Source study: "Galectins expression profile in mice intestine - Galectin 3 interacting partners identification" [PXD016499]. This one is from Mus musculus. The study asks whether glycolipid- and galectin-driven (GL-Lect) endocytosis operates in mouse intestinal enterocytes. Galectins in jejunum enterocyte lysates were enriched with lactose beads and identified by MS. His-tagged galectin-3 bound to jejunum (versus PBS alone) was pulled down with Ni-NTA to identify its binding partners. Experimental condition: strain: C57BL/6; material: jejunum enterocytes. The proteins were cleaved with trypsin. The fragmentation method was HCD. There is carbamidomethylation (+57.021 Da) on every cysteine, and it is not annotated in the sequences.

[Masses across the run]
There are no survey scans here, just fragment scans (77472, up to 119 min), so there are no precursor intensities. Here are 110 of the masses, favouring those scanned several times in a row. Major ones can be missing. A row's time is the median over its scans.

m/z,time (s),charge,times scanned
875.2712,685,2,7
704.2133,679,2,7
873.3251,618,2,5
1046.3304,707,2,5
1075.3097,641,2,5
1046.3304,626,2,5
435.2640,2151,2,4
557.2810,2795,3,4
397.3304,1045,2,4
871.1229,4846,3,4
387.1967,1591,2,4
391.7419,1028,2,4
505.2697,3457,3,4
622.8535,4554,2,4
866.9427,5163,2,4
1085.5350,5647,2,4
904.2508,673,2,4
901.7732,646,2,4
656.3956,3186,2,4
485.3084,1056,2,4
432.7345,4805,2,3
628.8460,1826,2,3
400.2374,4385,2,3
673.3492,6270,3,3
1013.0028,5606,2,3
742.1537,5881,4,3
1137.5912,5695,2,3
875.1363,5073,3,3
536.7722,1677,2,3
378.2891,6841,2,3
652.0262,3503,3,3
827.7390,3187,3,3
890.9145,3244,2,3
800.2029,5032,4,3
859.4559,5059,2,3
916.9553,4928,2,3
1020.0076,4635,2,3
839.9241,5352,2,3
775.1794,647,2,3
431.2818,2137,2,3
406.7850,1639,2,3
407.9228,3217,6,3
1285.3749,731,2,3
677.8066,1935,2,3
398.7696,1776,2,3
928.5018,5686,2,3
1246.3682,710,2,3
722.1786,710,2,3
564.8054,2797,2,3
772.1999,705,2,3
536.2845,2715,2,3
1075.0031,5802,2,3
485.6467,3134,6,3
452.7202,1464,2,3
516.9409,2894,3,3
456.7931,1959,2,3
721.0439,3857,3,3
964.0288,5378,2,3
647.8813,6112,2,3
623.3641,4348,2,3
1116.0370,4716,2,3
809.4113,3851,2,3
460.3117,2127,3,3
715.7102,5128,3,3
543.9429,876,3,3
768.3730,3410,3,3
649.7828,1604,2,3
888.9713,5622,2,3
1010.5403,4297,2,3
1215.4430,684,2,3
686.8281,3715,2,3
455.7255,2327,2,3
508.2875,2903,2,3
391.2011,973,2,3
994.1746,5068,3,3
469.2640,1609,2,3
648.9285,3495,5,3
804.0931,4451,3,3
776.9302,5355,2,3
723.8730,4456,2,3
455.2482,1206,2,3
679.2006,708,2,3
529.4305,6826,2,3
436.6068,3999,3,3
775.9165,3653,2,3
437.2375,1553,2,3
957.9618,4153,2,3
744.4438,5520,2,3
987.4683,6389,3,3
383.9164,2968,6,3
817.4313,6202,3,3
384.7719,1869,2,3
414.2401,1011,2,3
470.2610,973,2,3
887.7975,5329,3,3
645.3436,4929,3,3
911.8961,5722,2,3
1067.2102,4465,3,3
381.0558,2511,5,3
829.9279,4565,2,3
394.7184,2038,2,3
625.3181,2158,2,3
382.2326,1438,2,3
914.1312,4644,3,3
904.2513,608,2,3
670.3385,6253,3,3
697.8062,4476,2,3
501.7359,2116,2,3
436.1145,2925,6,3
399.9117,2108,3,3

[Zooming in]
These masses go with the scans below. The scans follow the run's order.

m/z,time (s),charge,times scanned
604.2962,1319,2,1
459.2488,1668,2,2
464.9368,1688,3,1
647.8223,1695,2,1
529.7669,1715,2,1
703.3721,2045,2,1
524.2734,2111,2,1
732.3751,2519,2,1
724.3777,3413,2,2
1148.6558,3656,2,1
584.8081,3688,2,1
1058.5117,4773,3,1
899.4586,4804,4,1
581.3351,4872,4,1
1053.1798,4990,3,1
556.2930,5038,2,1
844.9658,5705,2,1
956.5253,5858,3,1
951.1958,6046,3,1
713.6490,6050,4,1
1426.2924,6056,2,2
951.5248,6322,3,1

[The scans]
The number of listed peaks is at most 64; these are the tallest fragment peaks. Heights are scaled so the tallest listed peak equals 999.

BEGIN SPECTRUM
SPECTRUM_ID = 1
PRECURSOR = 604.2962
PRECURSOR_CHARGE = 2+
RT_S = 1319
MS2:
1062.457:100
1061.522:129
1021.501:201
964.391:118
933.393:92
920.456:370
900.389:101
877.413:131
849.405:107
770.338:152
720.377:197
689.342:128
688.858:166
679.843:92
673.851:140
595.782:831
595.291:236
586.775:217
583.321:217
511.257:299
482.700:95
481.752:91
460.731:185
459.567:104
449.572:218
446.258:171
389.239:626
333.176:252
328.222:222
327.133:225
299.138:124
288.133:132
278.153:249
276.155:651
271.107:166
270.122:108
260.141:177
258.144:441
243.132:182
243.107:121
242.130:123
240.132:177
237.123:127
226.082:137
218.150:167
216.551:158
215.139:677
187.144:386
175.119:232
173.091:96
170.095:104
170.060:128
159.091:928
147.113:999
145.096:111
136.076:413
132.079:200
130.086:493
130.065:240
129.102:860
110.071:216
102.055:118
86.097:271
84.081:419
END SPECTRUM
Annotated peaks: 147.11 y1, 276.16 y2, 333.18 y3, 446.26 y4, 583.32 y5, 720.38 y6, 920.46 y8, 460.73 y8++, 1021.50 y9, 511.26 y9++, 288.13 b2, 129.10 y1-H2O, 130.09 y1-NH3, 258.14 y2-H2O, 270.12 b2-H2O, 260.14 a2, 595.29 precursor-H2O++, 595.78 precursor-NH3++, 145.10 TA-CO internal, 173.09 TA internal, 84.08 imm(K-NH3), 86.10 imm(L/I), 102.06 imm(E), 110.07 imm(H), 159.09 imm(W)
Assignment: WTAEHHLGEK
Reliability: 0.99
Other possibilities: n/a

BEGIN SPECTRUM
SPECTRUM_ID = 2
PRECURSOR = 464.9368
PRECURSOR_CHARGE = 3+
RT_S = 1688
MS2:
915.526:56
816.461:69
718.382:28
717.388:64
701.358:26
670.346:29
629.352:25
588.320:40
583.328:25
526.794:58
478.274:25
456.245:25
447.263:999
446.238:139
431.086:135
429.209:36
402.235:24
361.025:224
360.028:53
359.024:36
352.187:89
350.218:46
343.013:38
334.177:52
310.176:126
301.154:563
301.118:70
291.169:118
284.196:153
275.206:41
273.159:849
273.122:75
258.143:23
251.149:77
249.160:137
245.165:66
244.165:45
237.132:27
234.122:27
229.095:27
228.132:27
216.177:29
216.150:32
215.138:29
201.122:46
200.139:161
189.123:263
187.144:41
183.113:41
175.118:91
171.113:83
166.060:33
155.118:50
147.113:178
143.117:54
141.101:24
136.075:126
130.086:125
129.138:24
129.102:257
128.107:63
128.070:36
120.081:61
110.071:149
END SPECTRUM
Annotated peaks: 147.11 y1, 275.21 y2, 717.39 y7, 816.46 y8, 915.53 y9, 526.79 y10++, 583.33 y11++, 228.13 b2, 478.27 b4, 129.10 y1-H2O, 130.09 y1-NH3, 200.14 a2, 110.07 imm(H)
Assignment: NIIHVVGGNDVKK
Reliability: 0.90
Other possibilities: n/a

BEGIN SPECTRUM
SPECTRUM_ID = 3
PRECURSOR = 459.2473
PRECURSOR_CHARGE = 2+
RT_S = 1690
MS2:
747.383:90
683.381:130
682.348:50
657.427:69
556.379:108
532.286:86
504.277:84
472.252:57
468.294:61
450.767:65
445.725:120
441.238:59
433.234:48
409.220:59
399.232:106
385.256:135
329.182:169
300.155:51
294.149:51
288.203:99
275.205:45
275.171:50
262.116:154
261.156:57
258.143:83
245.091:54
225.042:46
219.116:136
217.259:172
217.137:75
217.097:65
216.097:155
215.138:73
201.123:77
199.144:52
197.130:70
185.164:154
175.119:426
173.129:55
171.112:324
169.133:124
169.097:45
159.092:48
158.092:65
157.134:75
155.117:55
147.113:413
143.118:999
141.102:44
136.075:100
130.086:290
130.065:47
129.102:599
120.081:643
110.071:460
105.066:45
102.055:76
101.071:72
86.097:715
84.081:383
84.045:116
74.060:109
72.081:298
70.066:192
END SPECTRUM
Annotated peaks: 175.12 y1, 288.20 y2, 385.26 y3, 532.29 y4, 747.38 y6, 171.11 b2, 258.14 b3, 158.09 y1-NH3, 468.29 y4-CH4SO, 683.38 y6-CH4SO, 143.12 a2, 329.18 ISQ internal, 70.07 imm(P), 84.05 imm(Q-NH3), 86.10 imm(L/I), 101.07 imm(Q)
Assignment: GISQM[+15.9949]PLR
Reliability: 0.99
Other possibilities: n/a

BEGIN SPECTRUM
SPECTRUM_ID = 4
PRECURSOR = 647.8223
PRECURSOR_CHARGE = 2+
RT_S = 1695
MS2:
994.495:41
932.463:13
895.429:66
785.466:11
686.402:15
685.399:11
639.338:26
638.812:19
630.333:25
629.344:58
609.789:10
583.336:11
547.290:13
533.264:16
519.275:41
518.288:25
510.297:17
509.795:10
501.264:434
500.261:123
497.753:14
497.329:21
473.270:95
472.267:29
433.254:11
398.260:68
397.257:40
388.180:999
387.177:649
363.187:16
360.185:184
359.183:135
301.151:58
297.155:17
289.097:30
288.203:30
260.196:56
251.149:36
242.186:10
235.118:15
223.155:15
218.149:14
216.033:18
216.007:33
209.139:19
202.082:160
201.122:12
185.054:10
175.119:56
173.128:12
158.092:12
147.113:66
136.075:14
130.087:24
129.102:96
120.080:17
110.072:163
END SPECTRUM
Annotated peaks: 147.11 y1, 363.19 y3, 895.43 y8, 994.50 y9, 497.75 y9++, 547.29 y10++, 202.08 b2, 301.15 b3, 932.46 b9, 129.10 y1-H2O, 130.09 y1-NH3, 185.05 b2-NH3, 638.81 precursor-H2O++, 120.08 imm(F)
Assignment: SNVVGGRFDTDK
Reliability: 0.90
Other possibilities: n/a

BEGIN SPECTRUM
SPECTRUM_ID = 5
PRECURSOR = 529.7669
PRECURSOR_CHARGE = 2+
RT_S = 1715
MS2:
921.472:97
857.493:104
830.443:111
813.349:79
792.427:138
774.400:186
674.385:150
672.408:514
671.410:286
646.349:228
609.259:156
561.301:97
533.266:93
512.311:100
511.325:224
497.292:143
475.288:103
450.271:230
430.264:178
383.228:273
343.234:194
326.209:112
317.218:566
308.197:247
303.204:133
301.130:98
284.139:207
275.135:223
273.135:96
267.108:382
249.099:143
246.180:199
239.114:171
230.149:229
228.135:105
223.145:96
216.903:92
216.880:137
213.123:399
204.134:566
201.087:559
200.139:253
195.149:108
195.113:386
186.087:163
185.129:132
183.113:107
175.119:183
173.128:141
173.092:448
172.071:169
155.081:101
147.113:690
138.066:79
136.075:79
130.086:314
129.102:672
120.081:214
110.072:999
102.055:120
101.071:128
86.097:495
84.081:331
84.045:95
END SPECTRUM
Annotated peaks: 147.11 y1, 246.18 y2, 303.20 y3, 450.27 y4, 792.43 y7, 921.47 y8, 267.11 b2, 609.26 b5, 813.35 b7, 129.10 y1-H2O, 130.09 y1-NH3, 774.40 y7-H2O, 249.10 b2-H2O, 239.11 a2, 84.05 imm(E-H2O), 84.08 imm(K-NH3), 101.07 imm(Q), 102.06 imm(E), 110.07 imm(H), 120.08 imm(F)
Assignment: HEVQDFGVK
Reliability: 0.99
Other possibilities: n/a

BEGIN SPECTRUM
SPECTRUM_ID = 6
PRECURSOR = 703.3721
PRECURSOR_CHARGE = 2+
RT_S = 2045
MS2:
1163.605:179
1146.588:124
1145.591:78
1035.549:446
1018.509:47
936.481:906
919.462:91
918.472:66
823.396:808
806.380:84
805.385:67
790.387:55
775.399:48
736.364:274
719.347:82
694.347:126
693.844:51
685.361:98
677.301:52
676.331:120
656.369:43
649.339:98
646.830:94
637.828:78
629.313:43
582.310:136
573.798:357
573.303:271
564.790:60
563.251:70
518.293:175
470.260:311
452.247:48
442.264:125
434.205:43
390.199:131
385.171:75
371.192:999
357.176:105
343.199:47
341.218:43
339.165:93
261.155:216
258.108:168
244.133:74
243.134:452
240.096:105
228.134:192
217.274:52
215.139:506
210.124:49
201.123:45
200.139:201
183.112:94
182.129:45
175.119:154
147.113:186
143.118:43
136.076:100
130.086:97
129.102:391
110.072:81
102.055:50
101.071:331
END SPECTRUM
Annotated peaks: 147.11 y1, 261.16 y2, 390.20 y3, 518.29 y4, 649.34 y5, 736.36 y6, 823.40 y7, 936.48 y8, 1035.55 y9, 1163.61 y10, 582.31 y10++, 646.83 y11++, 243.13 b2, 371.19 b3, 470.26 b4, 1145.59 b10, 129.10 y1-H2O, 130.09 y1-NH3, 805.39 y7-H2O, 918.47 y8-H2O, 919.46 y8-NH3, 1146.59 y10-NH3, 573.80 y10-NH3++, 637.83 y11-H2O++, 452.25 b4-H2O, 215.14 a2, 343.20 a3, 442.26 a4, 183.11 LS-H2O internal, 200.14 QV-CO internal, 201.12 LS internal, 228.13 QV internal, 240.10 EQ-H2O internal, 258.11 EQ internal, 339.17 EQV-H2O internal, 341.22 QVL internal, 357.18 EQV internal, 434.21 SSMK internal, 101.07 imm(Q), 102.06 imm(E)
Assignment: LEQVLSSMKENK
Reliability: 0.99
Other possibilities: n/a

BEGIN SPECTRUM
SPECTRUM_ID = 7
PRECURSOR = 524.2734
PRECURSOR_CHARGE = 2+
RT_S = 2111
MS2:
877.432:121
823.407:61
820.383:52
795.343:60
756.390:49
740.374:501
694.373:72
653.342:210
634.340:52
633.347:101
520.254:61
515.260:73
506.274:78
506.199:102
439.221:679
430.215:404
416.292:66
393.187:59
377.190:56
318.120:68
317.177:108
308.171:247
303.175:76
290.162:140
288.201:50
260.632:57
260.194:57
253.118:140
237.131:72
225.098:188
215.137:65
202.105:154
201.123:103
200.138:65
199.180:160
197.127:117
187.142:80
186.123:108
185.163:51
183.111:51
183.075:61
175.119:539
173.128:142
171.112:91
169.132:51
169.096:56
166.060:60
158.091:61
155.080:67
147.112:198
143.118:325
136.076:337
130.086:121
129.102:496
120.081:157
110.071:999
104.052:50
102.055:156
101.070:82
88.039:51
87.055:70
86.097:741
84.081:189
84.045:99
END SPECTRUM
Annotated peaks: 175.12 y1, 393.19 y3, 506.27 y4, 653.34 y5, 740.37 y6, 877.43 y7, 439.22 y7++, 171.11 b2, 308.17 b3, 158.09 y1-NH3, 430.22 y7-H2O++, 290.16 b3-H2O, 377.19 b4-H2O, 143.12 a2, 225.10 HS internal, 86.10 imm(L/I), 104.05 imm(M), 110.07 imm(H), 120.08 imm(F)
Assignment: AVHSFLMSR
Reliability: 0.99
Other possibilities: n/a

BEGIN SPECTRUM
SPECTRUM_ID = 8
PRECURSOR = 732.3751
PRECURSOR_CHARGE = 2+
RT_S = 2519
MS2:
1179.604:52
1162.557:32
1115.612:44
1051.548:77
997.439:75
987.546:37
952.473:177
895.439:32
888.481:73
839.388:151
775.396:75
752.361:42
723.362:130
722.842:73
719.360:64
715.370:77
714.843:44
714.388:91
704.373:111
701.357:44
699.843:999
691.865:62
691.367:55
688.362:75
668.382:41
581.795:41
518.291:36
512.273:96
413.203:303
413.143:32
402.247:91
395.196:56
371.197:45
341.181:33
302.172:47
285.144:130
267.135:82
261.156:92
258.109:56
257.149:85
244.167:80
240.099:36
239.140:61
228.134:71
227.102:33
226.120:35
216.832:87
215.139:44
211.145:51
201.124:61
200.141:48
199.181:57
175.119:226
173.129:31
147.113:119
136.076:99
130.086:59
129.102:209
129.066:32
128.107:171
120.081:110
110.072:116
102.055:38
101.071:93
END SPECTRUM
Against scan 6, this peptide measures about 58.01 Da heavier. Shared peaks include scan 6's y1, y2 and y4.
Annotated peaks: 147.11 y1, 261.16 y2, 518.29 y4, 752.36 y6, 839.39 y7, 952.47 y8, 1051.55 y9, 1179.60 y10, 285.14 b2, 413.20 b3, 512.27 b4, 129.10 y1-H2O, 130.09 y1-NH3, 688.36 y6-CH4SO, 775.40 y7-CH4SO, 888.48 y8-CH4SO, 987.55 y9-CH4SO, 1115.61 y10-CH4SO, 581.80 y10-NH3++, 267.14 b2-H2O, 395.20 b3-H2O, 128.11 a1, 257.15 a2, 723.36 precursor-H2O++, 101.07 imm(Q), 102.06 imm(E)
Assignment: [+42.0106]-LEQVLSSM[+15.9949]KENK
Reliability: 0.80
Other possibilities: n/a

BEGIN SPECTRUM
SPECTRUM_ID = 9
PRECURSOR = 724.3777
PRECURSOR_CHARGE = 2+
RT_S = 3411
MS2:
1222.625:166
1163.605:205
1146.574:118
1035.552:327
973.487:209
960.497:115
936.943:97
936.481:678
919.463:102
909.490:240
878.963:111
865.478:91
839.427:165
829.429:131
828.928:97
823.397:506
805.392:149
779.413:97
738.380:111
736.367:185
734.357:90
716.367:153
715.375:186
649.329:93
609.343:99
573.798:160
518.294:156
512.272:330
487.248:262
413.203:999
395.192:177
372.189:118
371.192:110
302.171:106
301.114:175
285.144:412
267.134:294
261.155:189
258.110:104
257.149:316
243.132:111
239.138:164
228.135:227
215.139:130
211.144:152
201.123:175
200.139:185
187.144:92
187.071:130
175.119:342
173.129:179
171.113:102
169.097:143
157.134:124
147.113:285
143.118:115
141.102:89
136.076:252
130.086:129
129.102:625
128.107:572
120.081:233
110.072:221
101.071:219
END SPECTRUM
Compared with scan 6, this peptide measures about 42.01 Da heavier. Shared peaks include scan 6's y2, y4, y5, y6, y7, y8, y9 and y10. Shifted by that mass: that scan's b2 to 285.14, b3 to 413.20, b4 to 512.27.
Annotated peaks: 147.11 y1, 261.16 y2, 518.29 y4, 649.33 y5, 736.37 y6, 823.40 y7, 936.48 y8, 1035.55 y9, 1163.61 y10, 285.14 b2, 413.20 b3, 512.27 b4, 129.10 y1-H2O, 130.09 y1-NH3, 372.19 y3-H2O, 805.39 y7-H2O, 919.46 y8-NH3, 1146.57 y10-NH3, 573.80 y10-NH3++, 267.13 b2-H2O, 395.19 b3-H2O, 128.11 a1, 257.15 a2, 715.38 precursor-H2O++, 173.13 LS-CO internal, 200.14 QV-CO internal, 201.12 LS internal, 228.14 QV internal, 258.11 EQ internal, 101.07 imm(Q)
Assignment: [+42.0106]-LEQVLSSMKENK
Reliability: 0.80
Other possibilities: n/a

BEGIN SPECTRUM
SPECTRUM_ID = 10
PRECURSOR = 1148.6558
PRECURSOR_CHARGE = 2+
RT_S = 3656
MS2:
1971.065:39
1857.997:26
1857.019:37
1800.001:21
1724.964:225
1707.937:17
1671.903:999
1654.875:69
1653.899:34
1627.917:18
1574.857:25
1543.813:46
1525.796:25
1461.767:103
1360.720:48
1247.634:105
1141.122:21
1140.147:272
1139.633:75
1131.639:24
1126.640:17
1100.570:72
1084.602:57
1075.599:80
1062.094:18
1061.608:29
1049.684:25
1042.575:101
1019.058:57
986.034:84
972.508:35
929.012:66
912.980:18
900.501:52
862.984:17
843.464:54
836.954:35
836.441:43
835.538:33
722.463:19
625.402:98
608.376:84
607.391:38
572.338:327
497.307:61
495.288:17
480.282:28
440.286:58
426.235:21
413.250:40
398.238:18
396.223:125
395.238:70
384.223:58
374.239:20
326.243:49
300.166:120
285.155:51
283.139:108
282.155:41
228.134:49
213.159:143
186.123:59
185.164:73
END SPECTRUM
Annotated peaks: 374.24 y3, 572.34 y5, 843.46 y7, 972.51 y8, 1100.57 y9, 1247.63 y10, 1360.72 y11, 1461.77 y12, 1574.86 y13, 1671.90 y14, 1800.00 y15, 900.50 y15++, 1857.02 y16, 929.01 y16++, 1971.07 y17, 986.03 y17++, 1042.58 y18++, 213.16 b2, 326.24 b3, 440.29 b4, 497.31 b5, 625.40 b6, 835.54 b8, 1724.96 b15, 862.98 b15++, 1019.06 b18++, 1075.60 b19++, 1653.90 y14-H2O, 1654.88 y14-NH3, 480.28 b5-NH3, 607.39 b6-H2O, 608.38 b6-NH3, 1707.94 b15-NH3, 185.16 a2, 1140.15 precursor-NH3++, 186.12 GK internal, 228.13 IN internal, 285.16 ING internal, 300.17 NGK internal, 384.22 VING internal, 413.25 INGK internal, 426.24 PTNI internal
Assignment: LVINGKPITIFQERDPTNIK
Reliability: 0.99
Other possibilities: n/a

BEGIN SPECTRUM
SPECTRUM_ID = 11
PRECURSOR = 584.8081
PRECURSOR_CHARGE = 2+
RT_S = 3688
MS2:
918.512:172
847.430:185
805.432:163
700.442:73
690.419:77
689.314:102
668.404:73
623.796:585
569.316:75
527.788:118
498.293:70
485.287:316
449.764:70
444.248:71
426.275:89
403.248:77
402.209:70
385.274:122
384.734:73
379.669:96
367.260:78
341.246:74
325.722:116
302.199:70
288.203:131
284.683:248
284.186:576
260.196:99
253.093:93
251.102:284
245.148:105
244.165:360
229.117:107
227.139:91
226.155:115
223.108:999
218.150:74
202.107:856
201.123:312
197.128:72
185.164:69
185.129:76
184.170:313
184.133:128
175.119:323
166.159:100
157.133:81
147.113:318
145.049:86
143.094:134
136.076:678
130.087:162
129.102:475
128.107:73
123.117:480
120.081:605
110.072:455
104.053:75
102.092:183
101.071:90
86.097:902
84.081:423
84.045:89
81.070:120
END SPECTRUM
Annotated peaks: 147.11 y1, 260.20 y2, 805.43 y7, 918.51 y8, 251.10 b2, 129.10 y1-H2O, 130.09 y1-NH3, 223.11 a2, 84.05 imm(E-H2O), 84.08 imm(K-NH3), 86.10 imm(L/I), 136.08 imm(Y)
Assignment: SYLDTSLEIK
Reliability: 0.90
Other possibilities: n/a

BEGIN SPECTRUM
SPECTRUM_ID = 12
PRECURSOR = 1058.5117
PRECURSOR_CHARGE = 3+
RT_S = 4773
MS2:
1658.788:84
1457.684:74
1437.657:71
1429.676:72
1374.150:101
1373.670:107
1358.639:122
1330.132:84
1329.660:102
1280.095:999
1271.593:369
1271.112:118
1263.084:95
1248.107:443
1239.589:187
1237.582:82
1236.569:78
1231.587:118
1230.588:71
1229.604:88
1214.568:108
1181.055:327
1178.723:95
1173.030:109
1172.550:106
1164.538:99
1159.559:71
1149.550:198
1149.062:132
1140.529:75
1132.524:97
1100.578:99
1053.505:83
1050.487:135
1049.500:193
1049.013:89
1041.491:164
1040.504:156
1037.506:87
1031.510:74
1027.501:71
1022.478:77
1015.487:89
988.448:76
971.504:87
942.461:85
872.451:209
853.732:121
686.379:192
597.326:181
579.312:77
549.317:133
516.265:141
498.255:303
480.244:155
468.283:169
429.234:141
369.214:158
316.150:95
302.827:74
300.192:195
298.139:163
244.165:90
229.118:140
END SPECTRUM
Annotated peaks: 549.32 y4, 686.38 y5, 872.45 y6, 971.50 y7, 1100.58 y8, 1229.60 y9, 1358.64 y10, 1658.79 y13, 1015.49 y16++, 1132.52 y18++, 1181.06 y19++, 1231.59 y20++, 1280.10 y21++, 1329.66 y22++, 1437.66 y24++, 300.19 b3, 429.23 b4, 516.27 b5, 1037.51 b19++, 1172.55 y19-NH3++, 1248.11 y21-CH4SO++, 1271.11 y21-H2O++, 1271.59 y21-NH3++, 498.26 b5-H2O, 597.33 b6-H2O, 229.12 VE internal, 298.14 VES-H2O internal, 316.15 VES internal
Assignment: SLVESVPTPSM[+15.9949]NKESNVEEEVWHFLRN
Reliability: 0.99
Other possibilities: n/a

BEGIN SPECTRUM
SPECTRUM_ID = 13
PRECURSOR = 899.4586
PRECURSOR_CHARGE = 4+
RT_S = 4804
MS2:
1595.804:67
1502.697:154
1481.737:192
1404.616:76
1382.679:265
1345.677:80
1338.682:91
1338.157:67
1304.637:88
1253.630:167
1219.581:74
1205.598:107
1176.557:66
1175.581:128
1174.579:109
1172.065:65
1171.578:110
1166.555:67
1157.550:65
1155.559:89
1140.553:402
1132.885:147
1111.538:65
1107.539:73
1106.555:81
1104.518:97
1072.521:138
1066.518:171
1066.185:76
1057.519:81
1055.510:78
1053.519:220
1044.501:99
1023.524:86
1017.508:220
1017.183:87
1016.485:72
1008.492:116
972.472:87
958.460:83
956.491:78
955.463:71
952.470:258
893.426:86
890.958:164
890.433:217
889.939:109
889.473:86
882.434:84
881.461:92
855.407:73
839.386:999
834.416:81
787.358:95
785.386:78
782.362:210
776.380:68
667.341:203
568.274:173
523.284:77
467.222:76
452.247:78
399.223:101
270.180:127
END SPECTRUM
Annotated peaks: 467.22 y3, 568.27 y4, 667.34 y5, 782.36 y6, 839.39 y7, 952.47 y8, 1053.52 y9, 1140.55 y10, 1253.63 y11, 1382.68 y12, 1481.74 y13, 1205.60 y22++, 1338.16 y24++, 1017.18 y27+++, 1066.19 y28+++, 1132.89 y30+++, 270.18 b3, 399.22 b4, 1057.52 b9, 1502.70 b13, 1171.58 b21++, 1017.51 y27+++ isotope, 1066.52 y28+++ isotope
Assignment: VVAEFPNYHQTSEVVGDKLVEISTIGDVTYER
Reliability: 0.99
Other possibilities: n/a

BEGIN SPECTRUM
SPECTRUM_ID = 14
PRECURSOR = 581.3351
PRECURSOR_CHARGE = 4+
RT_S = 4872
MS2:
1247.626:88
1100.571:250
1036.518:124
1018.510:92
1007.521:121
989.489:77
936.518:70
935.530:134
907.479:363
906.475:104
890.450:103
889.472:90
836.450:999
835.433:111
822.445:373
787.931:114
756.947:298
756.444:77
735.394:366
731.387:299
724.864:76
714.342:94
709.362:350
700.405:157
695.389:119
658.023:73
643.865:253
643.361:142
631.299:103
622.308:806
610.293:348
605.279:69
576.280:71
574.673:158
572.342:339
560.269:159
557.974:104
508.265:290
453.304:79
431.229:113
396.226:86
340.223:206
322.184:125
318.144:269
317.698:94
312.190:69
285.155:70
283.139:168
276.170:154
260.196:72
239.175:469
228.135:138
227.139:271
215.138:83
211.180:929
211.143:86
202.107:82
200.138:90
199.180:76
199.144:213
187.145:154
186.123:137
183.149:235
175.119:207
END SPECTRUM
Annotated peaks: 260.20 y2, 572.34 y5, 1100.57 y9, 1247.63 y10, 731.39 y12++, 787.93 y13++, 836.45 y14++, 557.97 y14+++, 695.39 y18+++, 239.18 b2, 317.70 b6-NH3++, 211.18 a2, 285.16 ING internal, 312.19 PIT internal, 700.41 PITIFQ internal
Assignment: [+26.0157]-LVINGKPITIFQERDPTNIK
Reliability: 0.35
Other possibilities: n/a

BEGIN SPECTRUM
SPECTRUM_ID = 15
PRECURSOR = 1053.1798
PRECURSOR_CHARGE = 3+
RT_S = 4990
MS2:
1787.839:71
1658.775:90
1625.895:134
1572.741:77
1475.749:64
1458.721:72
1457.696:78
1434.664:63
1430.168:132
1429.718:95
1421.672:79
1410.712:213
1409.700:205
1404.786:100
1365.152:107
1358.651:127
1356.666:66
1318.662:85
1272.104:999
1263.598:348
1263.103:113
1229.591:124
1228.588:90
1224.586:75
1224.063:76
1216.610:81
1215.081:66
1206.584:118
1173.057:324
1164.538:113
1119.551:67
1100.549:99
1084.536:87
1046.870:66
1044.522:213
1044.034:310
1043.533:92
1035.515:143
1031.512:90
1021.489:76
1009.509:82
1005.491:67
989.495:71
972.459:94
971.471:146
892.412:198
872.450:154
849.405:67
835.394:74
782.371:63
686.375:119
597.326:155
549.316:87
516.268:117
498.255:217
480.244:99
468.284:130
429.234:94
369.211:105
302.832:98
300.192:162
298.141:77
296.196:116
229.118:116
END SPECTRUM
Relative to scan 12, this peptide measures about 16.00 Da lighter. Shared peaks include that scan's b4, b5, y4, y5, y6, y9, y10 and y13. Shifted by that mass, divided by the ion's charge: that scan's y19++ to 1173.06, y21++ to 1272.10.
Annotated peaks: 549.32 y4, 686.38 y5, 872.45 y6, 1100.55 y8, 1229.59 y9, 1358.65 y10, 1457.70 y11, 1658.78 y13, 1787.84 y14, 1173.06 y19++, 1272.10 y21++, 1365.15 y23++, 300.19 b3, 429.23 b4, 516.27 b5, 1164.54 y19-NH3++, 1215.08 y20-NH3++, 1263.10 y21-H2O++, 1263.60 y21-NH3++, 1356.67 y23-NH3++, 498.26 b5-H2O, 597.33 b6-H2O, 1224.59 b12-H2O, 229.12 VE internal
Assignment: SLVESVPTPSMNKESNVEEEVWHFLRN
Reliability: 0.99
Other possibilities: n/a

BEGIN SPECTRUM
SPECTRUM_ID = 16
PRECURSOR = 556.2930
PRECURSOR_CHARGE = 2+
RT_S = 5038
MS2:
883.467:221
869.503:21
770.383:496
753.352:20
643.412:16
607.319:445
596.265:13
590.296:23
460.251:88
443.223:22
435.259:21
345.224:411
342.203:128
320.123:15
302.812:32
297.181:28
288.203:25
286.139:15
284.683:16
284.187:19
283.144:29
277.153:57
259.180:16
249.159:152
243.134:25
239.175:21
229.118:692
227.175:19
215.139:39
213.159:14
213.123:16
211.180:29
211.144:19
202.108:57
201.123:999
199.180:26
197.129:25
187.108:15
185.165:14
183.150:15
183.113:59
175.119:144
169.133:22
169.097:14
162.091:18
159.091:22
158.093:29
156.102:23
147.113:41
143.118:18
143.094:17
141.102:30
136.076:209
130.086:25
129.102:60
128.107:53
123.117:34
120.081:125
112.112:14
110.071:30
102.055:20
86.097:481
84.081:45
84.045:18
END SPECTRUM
Annotated peaks: 175.12 y1, 288.20 y2, 345.22 y3, 460.25 y4, 607.32 y5, 770.38 y6, 883.47 y7, 229.12 b2, 342.20 b3, 158.09 y1-NH3, 443.22 y4-NH3, 590.30 y5-NH3, 753.35 y6-NH3, 201.12 a2, 199.18 LL-CO internal, 227.18 LL internal, 249.16 LY-CO internal, 277.15 LY internal, 286.14 DGL internal, 320.12 FDG internal, 86.10 imm(L/I), 120.08 imm(F), 136.08 imm(Y)
Assignment: DLLYFDGLR
Reliability: 0.99
Other possibilities: n/a

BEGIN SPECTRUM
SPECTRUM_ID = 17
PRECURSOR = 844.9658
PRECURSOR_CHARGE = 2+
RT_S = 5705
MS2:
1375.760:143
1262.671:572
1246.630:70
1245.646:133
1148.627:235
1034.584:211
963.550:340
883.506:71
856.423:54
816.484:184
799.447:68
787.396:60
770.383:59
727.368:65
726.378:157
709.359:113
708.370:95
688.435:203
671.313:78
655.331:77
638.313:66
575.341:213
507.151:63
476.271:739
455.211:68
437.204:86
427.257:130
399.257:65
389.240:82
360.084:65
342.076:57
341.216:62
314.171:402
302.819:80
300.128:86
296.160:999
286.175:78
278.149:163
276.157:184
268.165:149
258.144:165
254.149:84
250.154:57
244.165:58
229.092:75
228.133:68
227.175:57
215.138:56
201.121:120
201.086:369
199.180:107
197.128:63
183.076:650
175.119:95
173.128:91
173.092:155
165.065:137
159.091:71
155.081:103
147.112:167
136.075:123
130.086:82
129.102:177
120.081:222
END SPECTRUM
Annotated peaks: 147.11 y1, 276.16 y2, 389.24 y3, 476.27 y4, 575.34 y5, 816.48 y7, 963.55 y8, 1034.58 y9, 1148.63 y10, 1262.67 y11, 1375.76 y12, 201.09 b2, 314.17 b3, 427.26 b4, 655.33 b6, 726.38 b7, 129.10 y1-H2O, 130.09 y1-NH3, 258.14 y2-H2O, 799.45 y7-NH3, 1245.65 y11-NH3, 183.08 b2-H2O, 296.16 b3-H2O, 638.31 b6-NH3, 708.37 b7-H2O, 709.36 b7-NH3, 856.42 b8-NH3, 173.09 a2, 286.18 a3, 399.26 a4, 199.18 LI-CO internal, 227.18 LI internal, 228.13 IN internal, 229.09 NN internal, 300.13 NNA internal, 341.22 LIN internal, 120.08 imm(F)
Assignment: [+42.0106]-ASLINNAFQLVSIEK
Reliability: 0.80
Other possibilities: n/a

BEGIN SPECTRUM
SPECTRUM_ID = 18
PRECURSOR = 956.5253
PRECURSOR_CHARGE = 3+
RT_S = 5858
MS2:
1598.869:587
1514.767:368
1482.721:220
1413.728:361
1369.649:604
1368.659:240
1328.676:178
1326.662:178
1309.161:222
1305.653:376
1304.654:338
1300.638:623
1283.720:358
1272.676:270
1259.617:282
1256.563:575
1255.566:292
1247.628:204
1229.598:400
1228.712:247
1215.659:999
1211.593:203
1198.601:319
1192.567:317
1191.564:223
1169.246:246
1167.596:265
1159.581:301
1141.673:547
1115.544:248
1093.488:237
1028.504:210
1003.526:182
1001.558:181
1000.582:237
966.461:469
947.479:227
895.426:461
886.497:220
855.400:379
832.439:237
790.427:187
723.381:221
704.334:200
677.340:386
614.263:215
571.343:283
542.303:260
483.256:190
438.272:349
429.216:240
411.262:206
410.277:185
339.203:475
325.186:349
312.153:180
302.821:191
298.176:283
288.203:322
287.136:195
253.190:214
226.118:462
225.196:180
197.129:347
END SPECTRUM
Annotated peaks: 288.20 y2, 1141.67 y10, 571.34 y10++, 1228.71 y11, 1598.87 y14, 1215.66 y21++, 197.13 b2, 325.19 b3, 438.27 b4, 410.28 a4, 298.18 LSP internal, 339.20 PQL internal
Assignment: VPQLP[+15.9949]GFSWIKPCLSPPNIVYIGLR
Reliability: 0.25
Other possibilities: VPQLPGFSW[+15.9949]IKPCLSPPNIVYIGLR - 0.10

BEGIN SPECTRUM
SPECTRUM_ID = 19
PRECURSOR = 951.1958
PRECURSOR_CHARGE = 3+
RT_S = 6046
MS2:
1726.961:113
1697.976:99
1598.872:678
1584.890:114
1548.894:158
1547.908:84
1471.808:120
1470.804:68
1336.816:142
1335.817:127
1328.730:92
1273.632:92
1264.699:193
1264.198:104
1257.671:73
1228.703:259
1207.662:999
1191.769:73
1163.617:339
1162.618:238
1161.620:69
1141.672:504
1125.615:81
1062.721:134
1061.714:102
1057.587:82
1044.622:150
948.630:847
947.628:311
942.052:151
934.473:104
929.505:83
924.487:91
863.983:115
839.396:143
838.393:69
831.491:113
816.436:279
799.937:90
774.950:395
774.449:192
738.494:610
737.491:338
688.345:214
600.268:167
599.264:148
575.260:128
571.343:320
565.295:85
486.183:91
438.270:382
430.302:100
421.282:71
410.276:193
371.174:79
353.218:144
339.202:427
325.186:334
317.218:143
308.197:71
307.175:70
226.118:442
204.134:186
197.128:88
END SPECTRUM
Annotated peaks: 1044.62 y9, 1141.67 y10, 571.34 y10++, 1228.70 y11, 1598.87 y14, 799.94 y14++, 1726.96 y15, 863.98 y15++, 1207.66 y21++, 1264.20 y22++, 197.13 b2, 325.19 b3, 438.27 b4, 1125.62 b10, 307.18 b3-H2O, 410.28 a4, 339.20 PQL internal, 371.17 PCL internal, 575.26 PGFSW internal, 688.35 PGFSWI internal, 1264.70 y22++ isotope
Assignment: VPQLPGFSWIKPCLSPPNIVYIGLR
Reliability: 0.90
Other possibilities: n/a

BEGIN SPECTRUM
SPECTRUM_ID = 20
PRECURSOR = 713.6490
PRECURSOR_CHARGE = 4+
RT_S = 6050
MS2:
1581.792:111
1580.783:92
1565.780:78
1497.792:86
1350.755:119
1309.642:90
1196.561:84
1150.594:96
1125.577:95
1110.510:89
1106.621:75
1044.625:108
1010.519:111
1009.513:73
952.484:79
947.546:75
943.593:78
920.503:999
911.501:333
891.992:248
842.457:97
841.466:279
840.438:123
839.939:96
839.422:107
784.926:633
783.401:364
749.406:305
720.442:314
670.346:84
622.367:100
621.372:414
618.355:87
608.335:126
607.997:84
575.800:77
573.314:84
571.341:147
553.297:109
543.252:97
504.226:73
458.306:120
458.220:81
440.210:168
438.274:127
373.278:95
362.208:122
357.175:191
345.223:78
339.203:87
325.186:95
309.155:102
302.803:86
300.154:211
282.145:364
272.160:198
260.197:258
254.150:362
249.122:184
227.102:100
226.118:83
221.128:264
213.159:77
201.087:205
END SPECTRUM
The same neutral mass as scan 19, in a different charge state and at about the same time. Shared peaks include scan 19's b3, b4, y9 and y10++.
Annotated peaks: 345.22 y3, 458.31 y4, 621.37 y5, 720.44 y6, 1044.63 y9, 571.34 y10++, 325.19 b3, 438.27 b4, 1350.76 b12, 1150.59 y20-NH3++, 618.36 b11-H2O++
Assignment: VPQLPGFSWIKPCLSPPNIVYIGLR
Reliability: 0.90
Other possibilities: n/a

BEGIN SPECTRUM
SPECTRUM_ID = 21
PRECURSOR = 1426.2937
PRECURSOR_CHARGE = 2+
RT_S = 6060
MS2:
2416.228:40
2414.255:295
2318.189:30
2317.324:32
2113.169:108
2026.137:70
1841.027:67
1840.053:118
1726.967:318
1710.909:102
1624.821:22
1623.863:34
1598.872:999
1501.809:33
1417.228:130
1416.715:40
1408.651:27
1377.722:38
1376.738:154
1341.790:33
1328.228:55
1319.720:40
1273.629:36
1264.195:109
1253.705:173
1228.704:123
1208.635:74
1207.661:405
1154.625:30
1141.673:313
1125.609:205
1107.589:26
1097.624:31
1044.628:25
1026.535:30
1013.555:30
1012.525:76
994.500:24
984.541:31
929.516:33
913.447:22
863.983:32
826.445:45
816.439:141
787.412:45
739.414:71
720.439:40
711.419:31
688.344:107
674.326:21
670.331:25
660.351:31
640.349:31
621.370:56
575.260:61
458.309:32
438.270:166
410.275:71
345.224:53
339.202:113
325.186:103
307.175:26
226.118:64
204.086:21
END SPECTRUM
Same neutral mass as scan 20, at another charge and at about the same time. Shared peaks include scan 20's b3, b4, y3, y4, y5, y6 and y9.
Annotated peaks: 345.22 y3, 458.31 y4, 621.37 y5, 720.44 y6, 1044.63 y9, 1141.67 y10, 1228.70 y11, 1341.79 y12, 1501.81 y13, 1598.87 y14, 1726.97 y15, 863.98 y15++, 1840.05 y16, 2026.14 y17, 2113.17 y18, 1207.66 y21++, 1264.20 y22++, 1328.23 y23++, 325.19 b3, 438.27 b4, 739.41 b7, 826.45 b8, 1012.53 b9, 1125.61 b10, 1253.71 b11, 1623.86 b14, 1710.91 b15, 1319.72 y23-NH3++, 307.18 b3-H2O, 1107.59 b10-H2O, 410.28 a4, 711.42 a7, 226.12 PQ internal, 339.20 PQL internal, 575.26 PGFSW internal, 640.35 PQLPGF internal, 688.34 PGFSWI internal
Assignment: VPQLPGFSWIKPCLSPPNIVYIGLR
Reliability: 0.99
Other possibilities: n/a

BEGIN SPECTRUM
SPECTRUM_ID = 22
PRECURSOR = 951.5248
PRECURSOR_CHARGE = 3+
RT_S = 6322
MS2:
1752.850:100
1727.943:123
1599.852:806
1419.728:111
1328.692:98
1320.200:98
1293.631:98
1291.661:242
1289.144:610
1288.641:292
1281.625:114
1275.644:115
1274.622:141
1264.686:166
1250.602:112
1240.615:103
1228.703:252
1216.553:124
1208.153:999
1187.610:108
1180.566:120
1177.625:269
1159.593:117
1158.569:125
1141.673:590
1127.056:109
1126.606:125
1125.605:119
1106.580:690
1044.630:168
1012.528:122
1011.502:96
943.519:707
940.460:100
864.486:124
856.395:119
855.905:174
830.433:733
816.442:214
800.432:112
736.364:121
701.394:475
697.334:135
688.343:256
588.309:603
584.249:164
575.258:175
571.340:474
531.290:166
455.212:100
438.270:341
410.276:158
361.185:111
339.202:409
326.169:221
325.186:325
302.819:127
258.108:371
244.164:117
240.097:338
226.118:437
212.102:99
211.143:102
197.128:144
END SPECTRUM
Annotated peaks: none
Assignment: no confident match

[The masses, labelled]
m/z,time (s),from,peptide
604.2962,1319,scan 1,WTAEHHLGEK
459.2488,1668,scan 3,GISQM[+15.9949]PLR
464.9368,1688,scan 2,NIIHVVGGNDVKK
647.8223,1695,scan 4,SNVVGGRFDTDK
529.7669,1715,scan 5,HEVQDFGVK
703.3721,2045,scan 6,LEQVLSSMKENK
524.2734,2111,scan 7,AVHSFLMSR
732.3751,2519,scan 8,[+42.0106]-LEQVLSSM[+15.9949]KENK (uncertain)
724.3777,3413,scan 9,[+42.0106]-LEQVLSSMKENK (uncertain)
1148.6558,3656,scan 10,LVINGKPITIFQERDPTNIK
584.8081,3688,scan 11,SYLDTSLEIK
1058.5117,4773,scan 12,SLVESVPTPSM[+15.9949]NKESNVEEEVWHFLRN
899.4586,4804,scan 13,VVAEFPNYHQTSEVVGDKLVEISTIGDVTYER
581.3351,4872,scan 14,[+26.0157]-LVINGKPITIFQERDPTNIK (only a guess)
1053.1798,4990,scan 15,SLVESVPTPSMNKESNVEEEVWHFLRN
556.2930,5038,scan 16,DLLYFDGLR
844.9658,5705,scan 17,[+42.0106]-ASLINNAFQLVSIEK (uncertain)
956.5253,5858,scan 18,VPQLP[+15.9949]GFSWIKPCLSPPNIVYIGLR (only a guess)
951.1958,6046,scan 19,VPQLPGFSWIKPCLSPPNIVYIGLR
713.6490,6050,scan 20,VPQLPGFSWIKPCLSPPNIVYIGLR
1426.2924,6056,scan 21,VPQLPGFSWIKPCLSPPNIVYIGLR
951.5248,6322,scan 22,unknown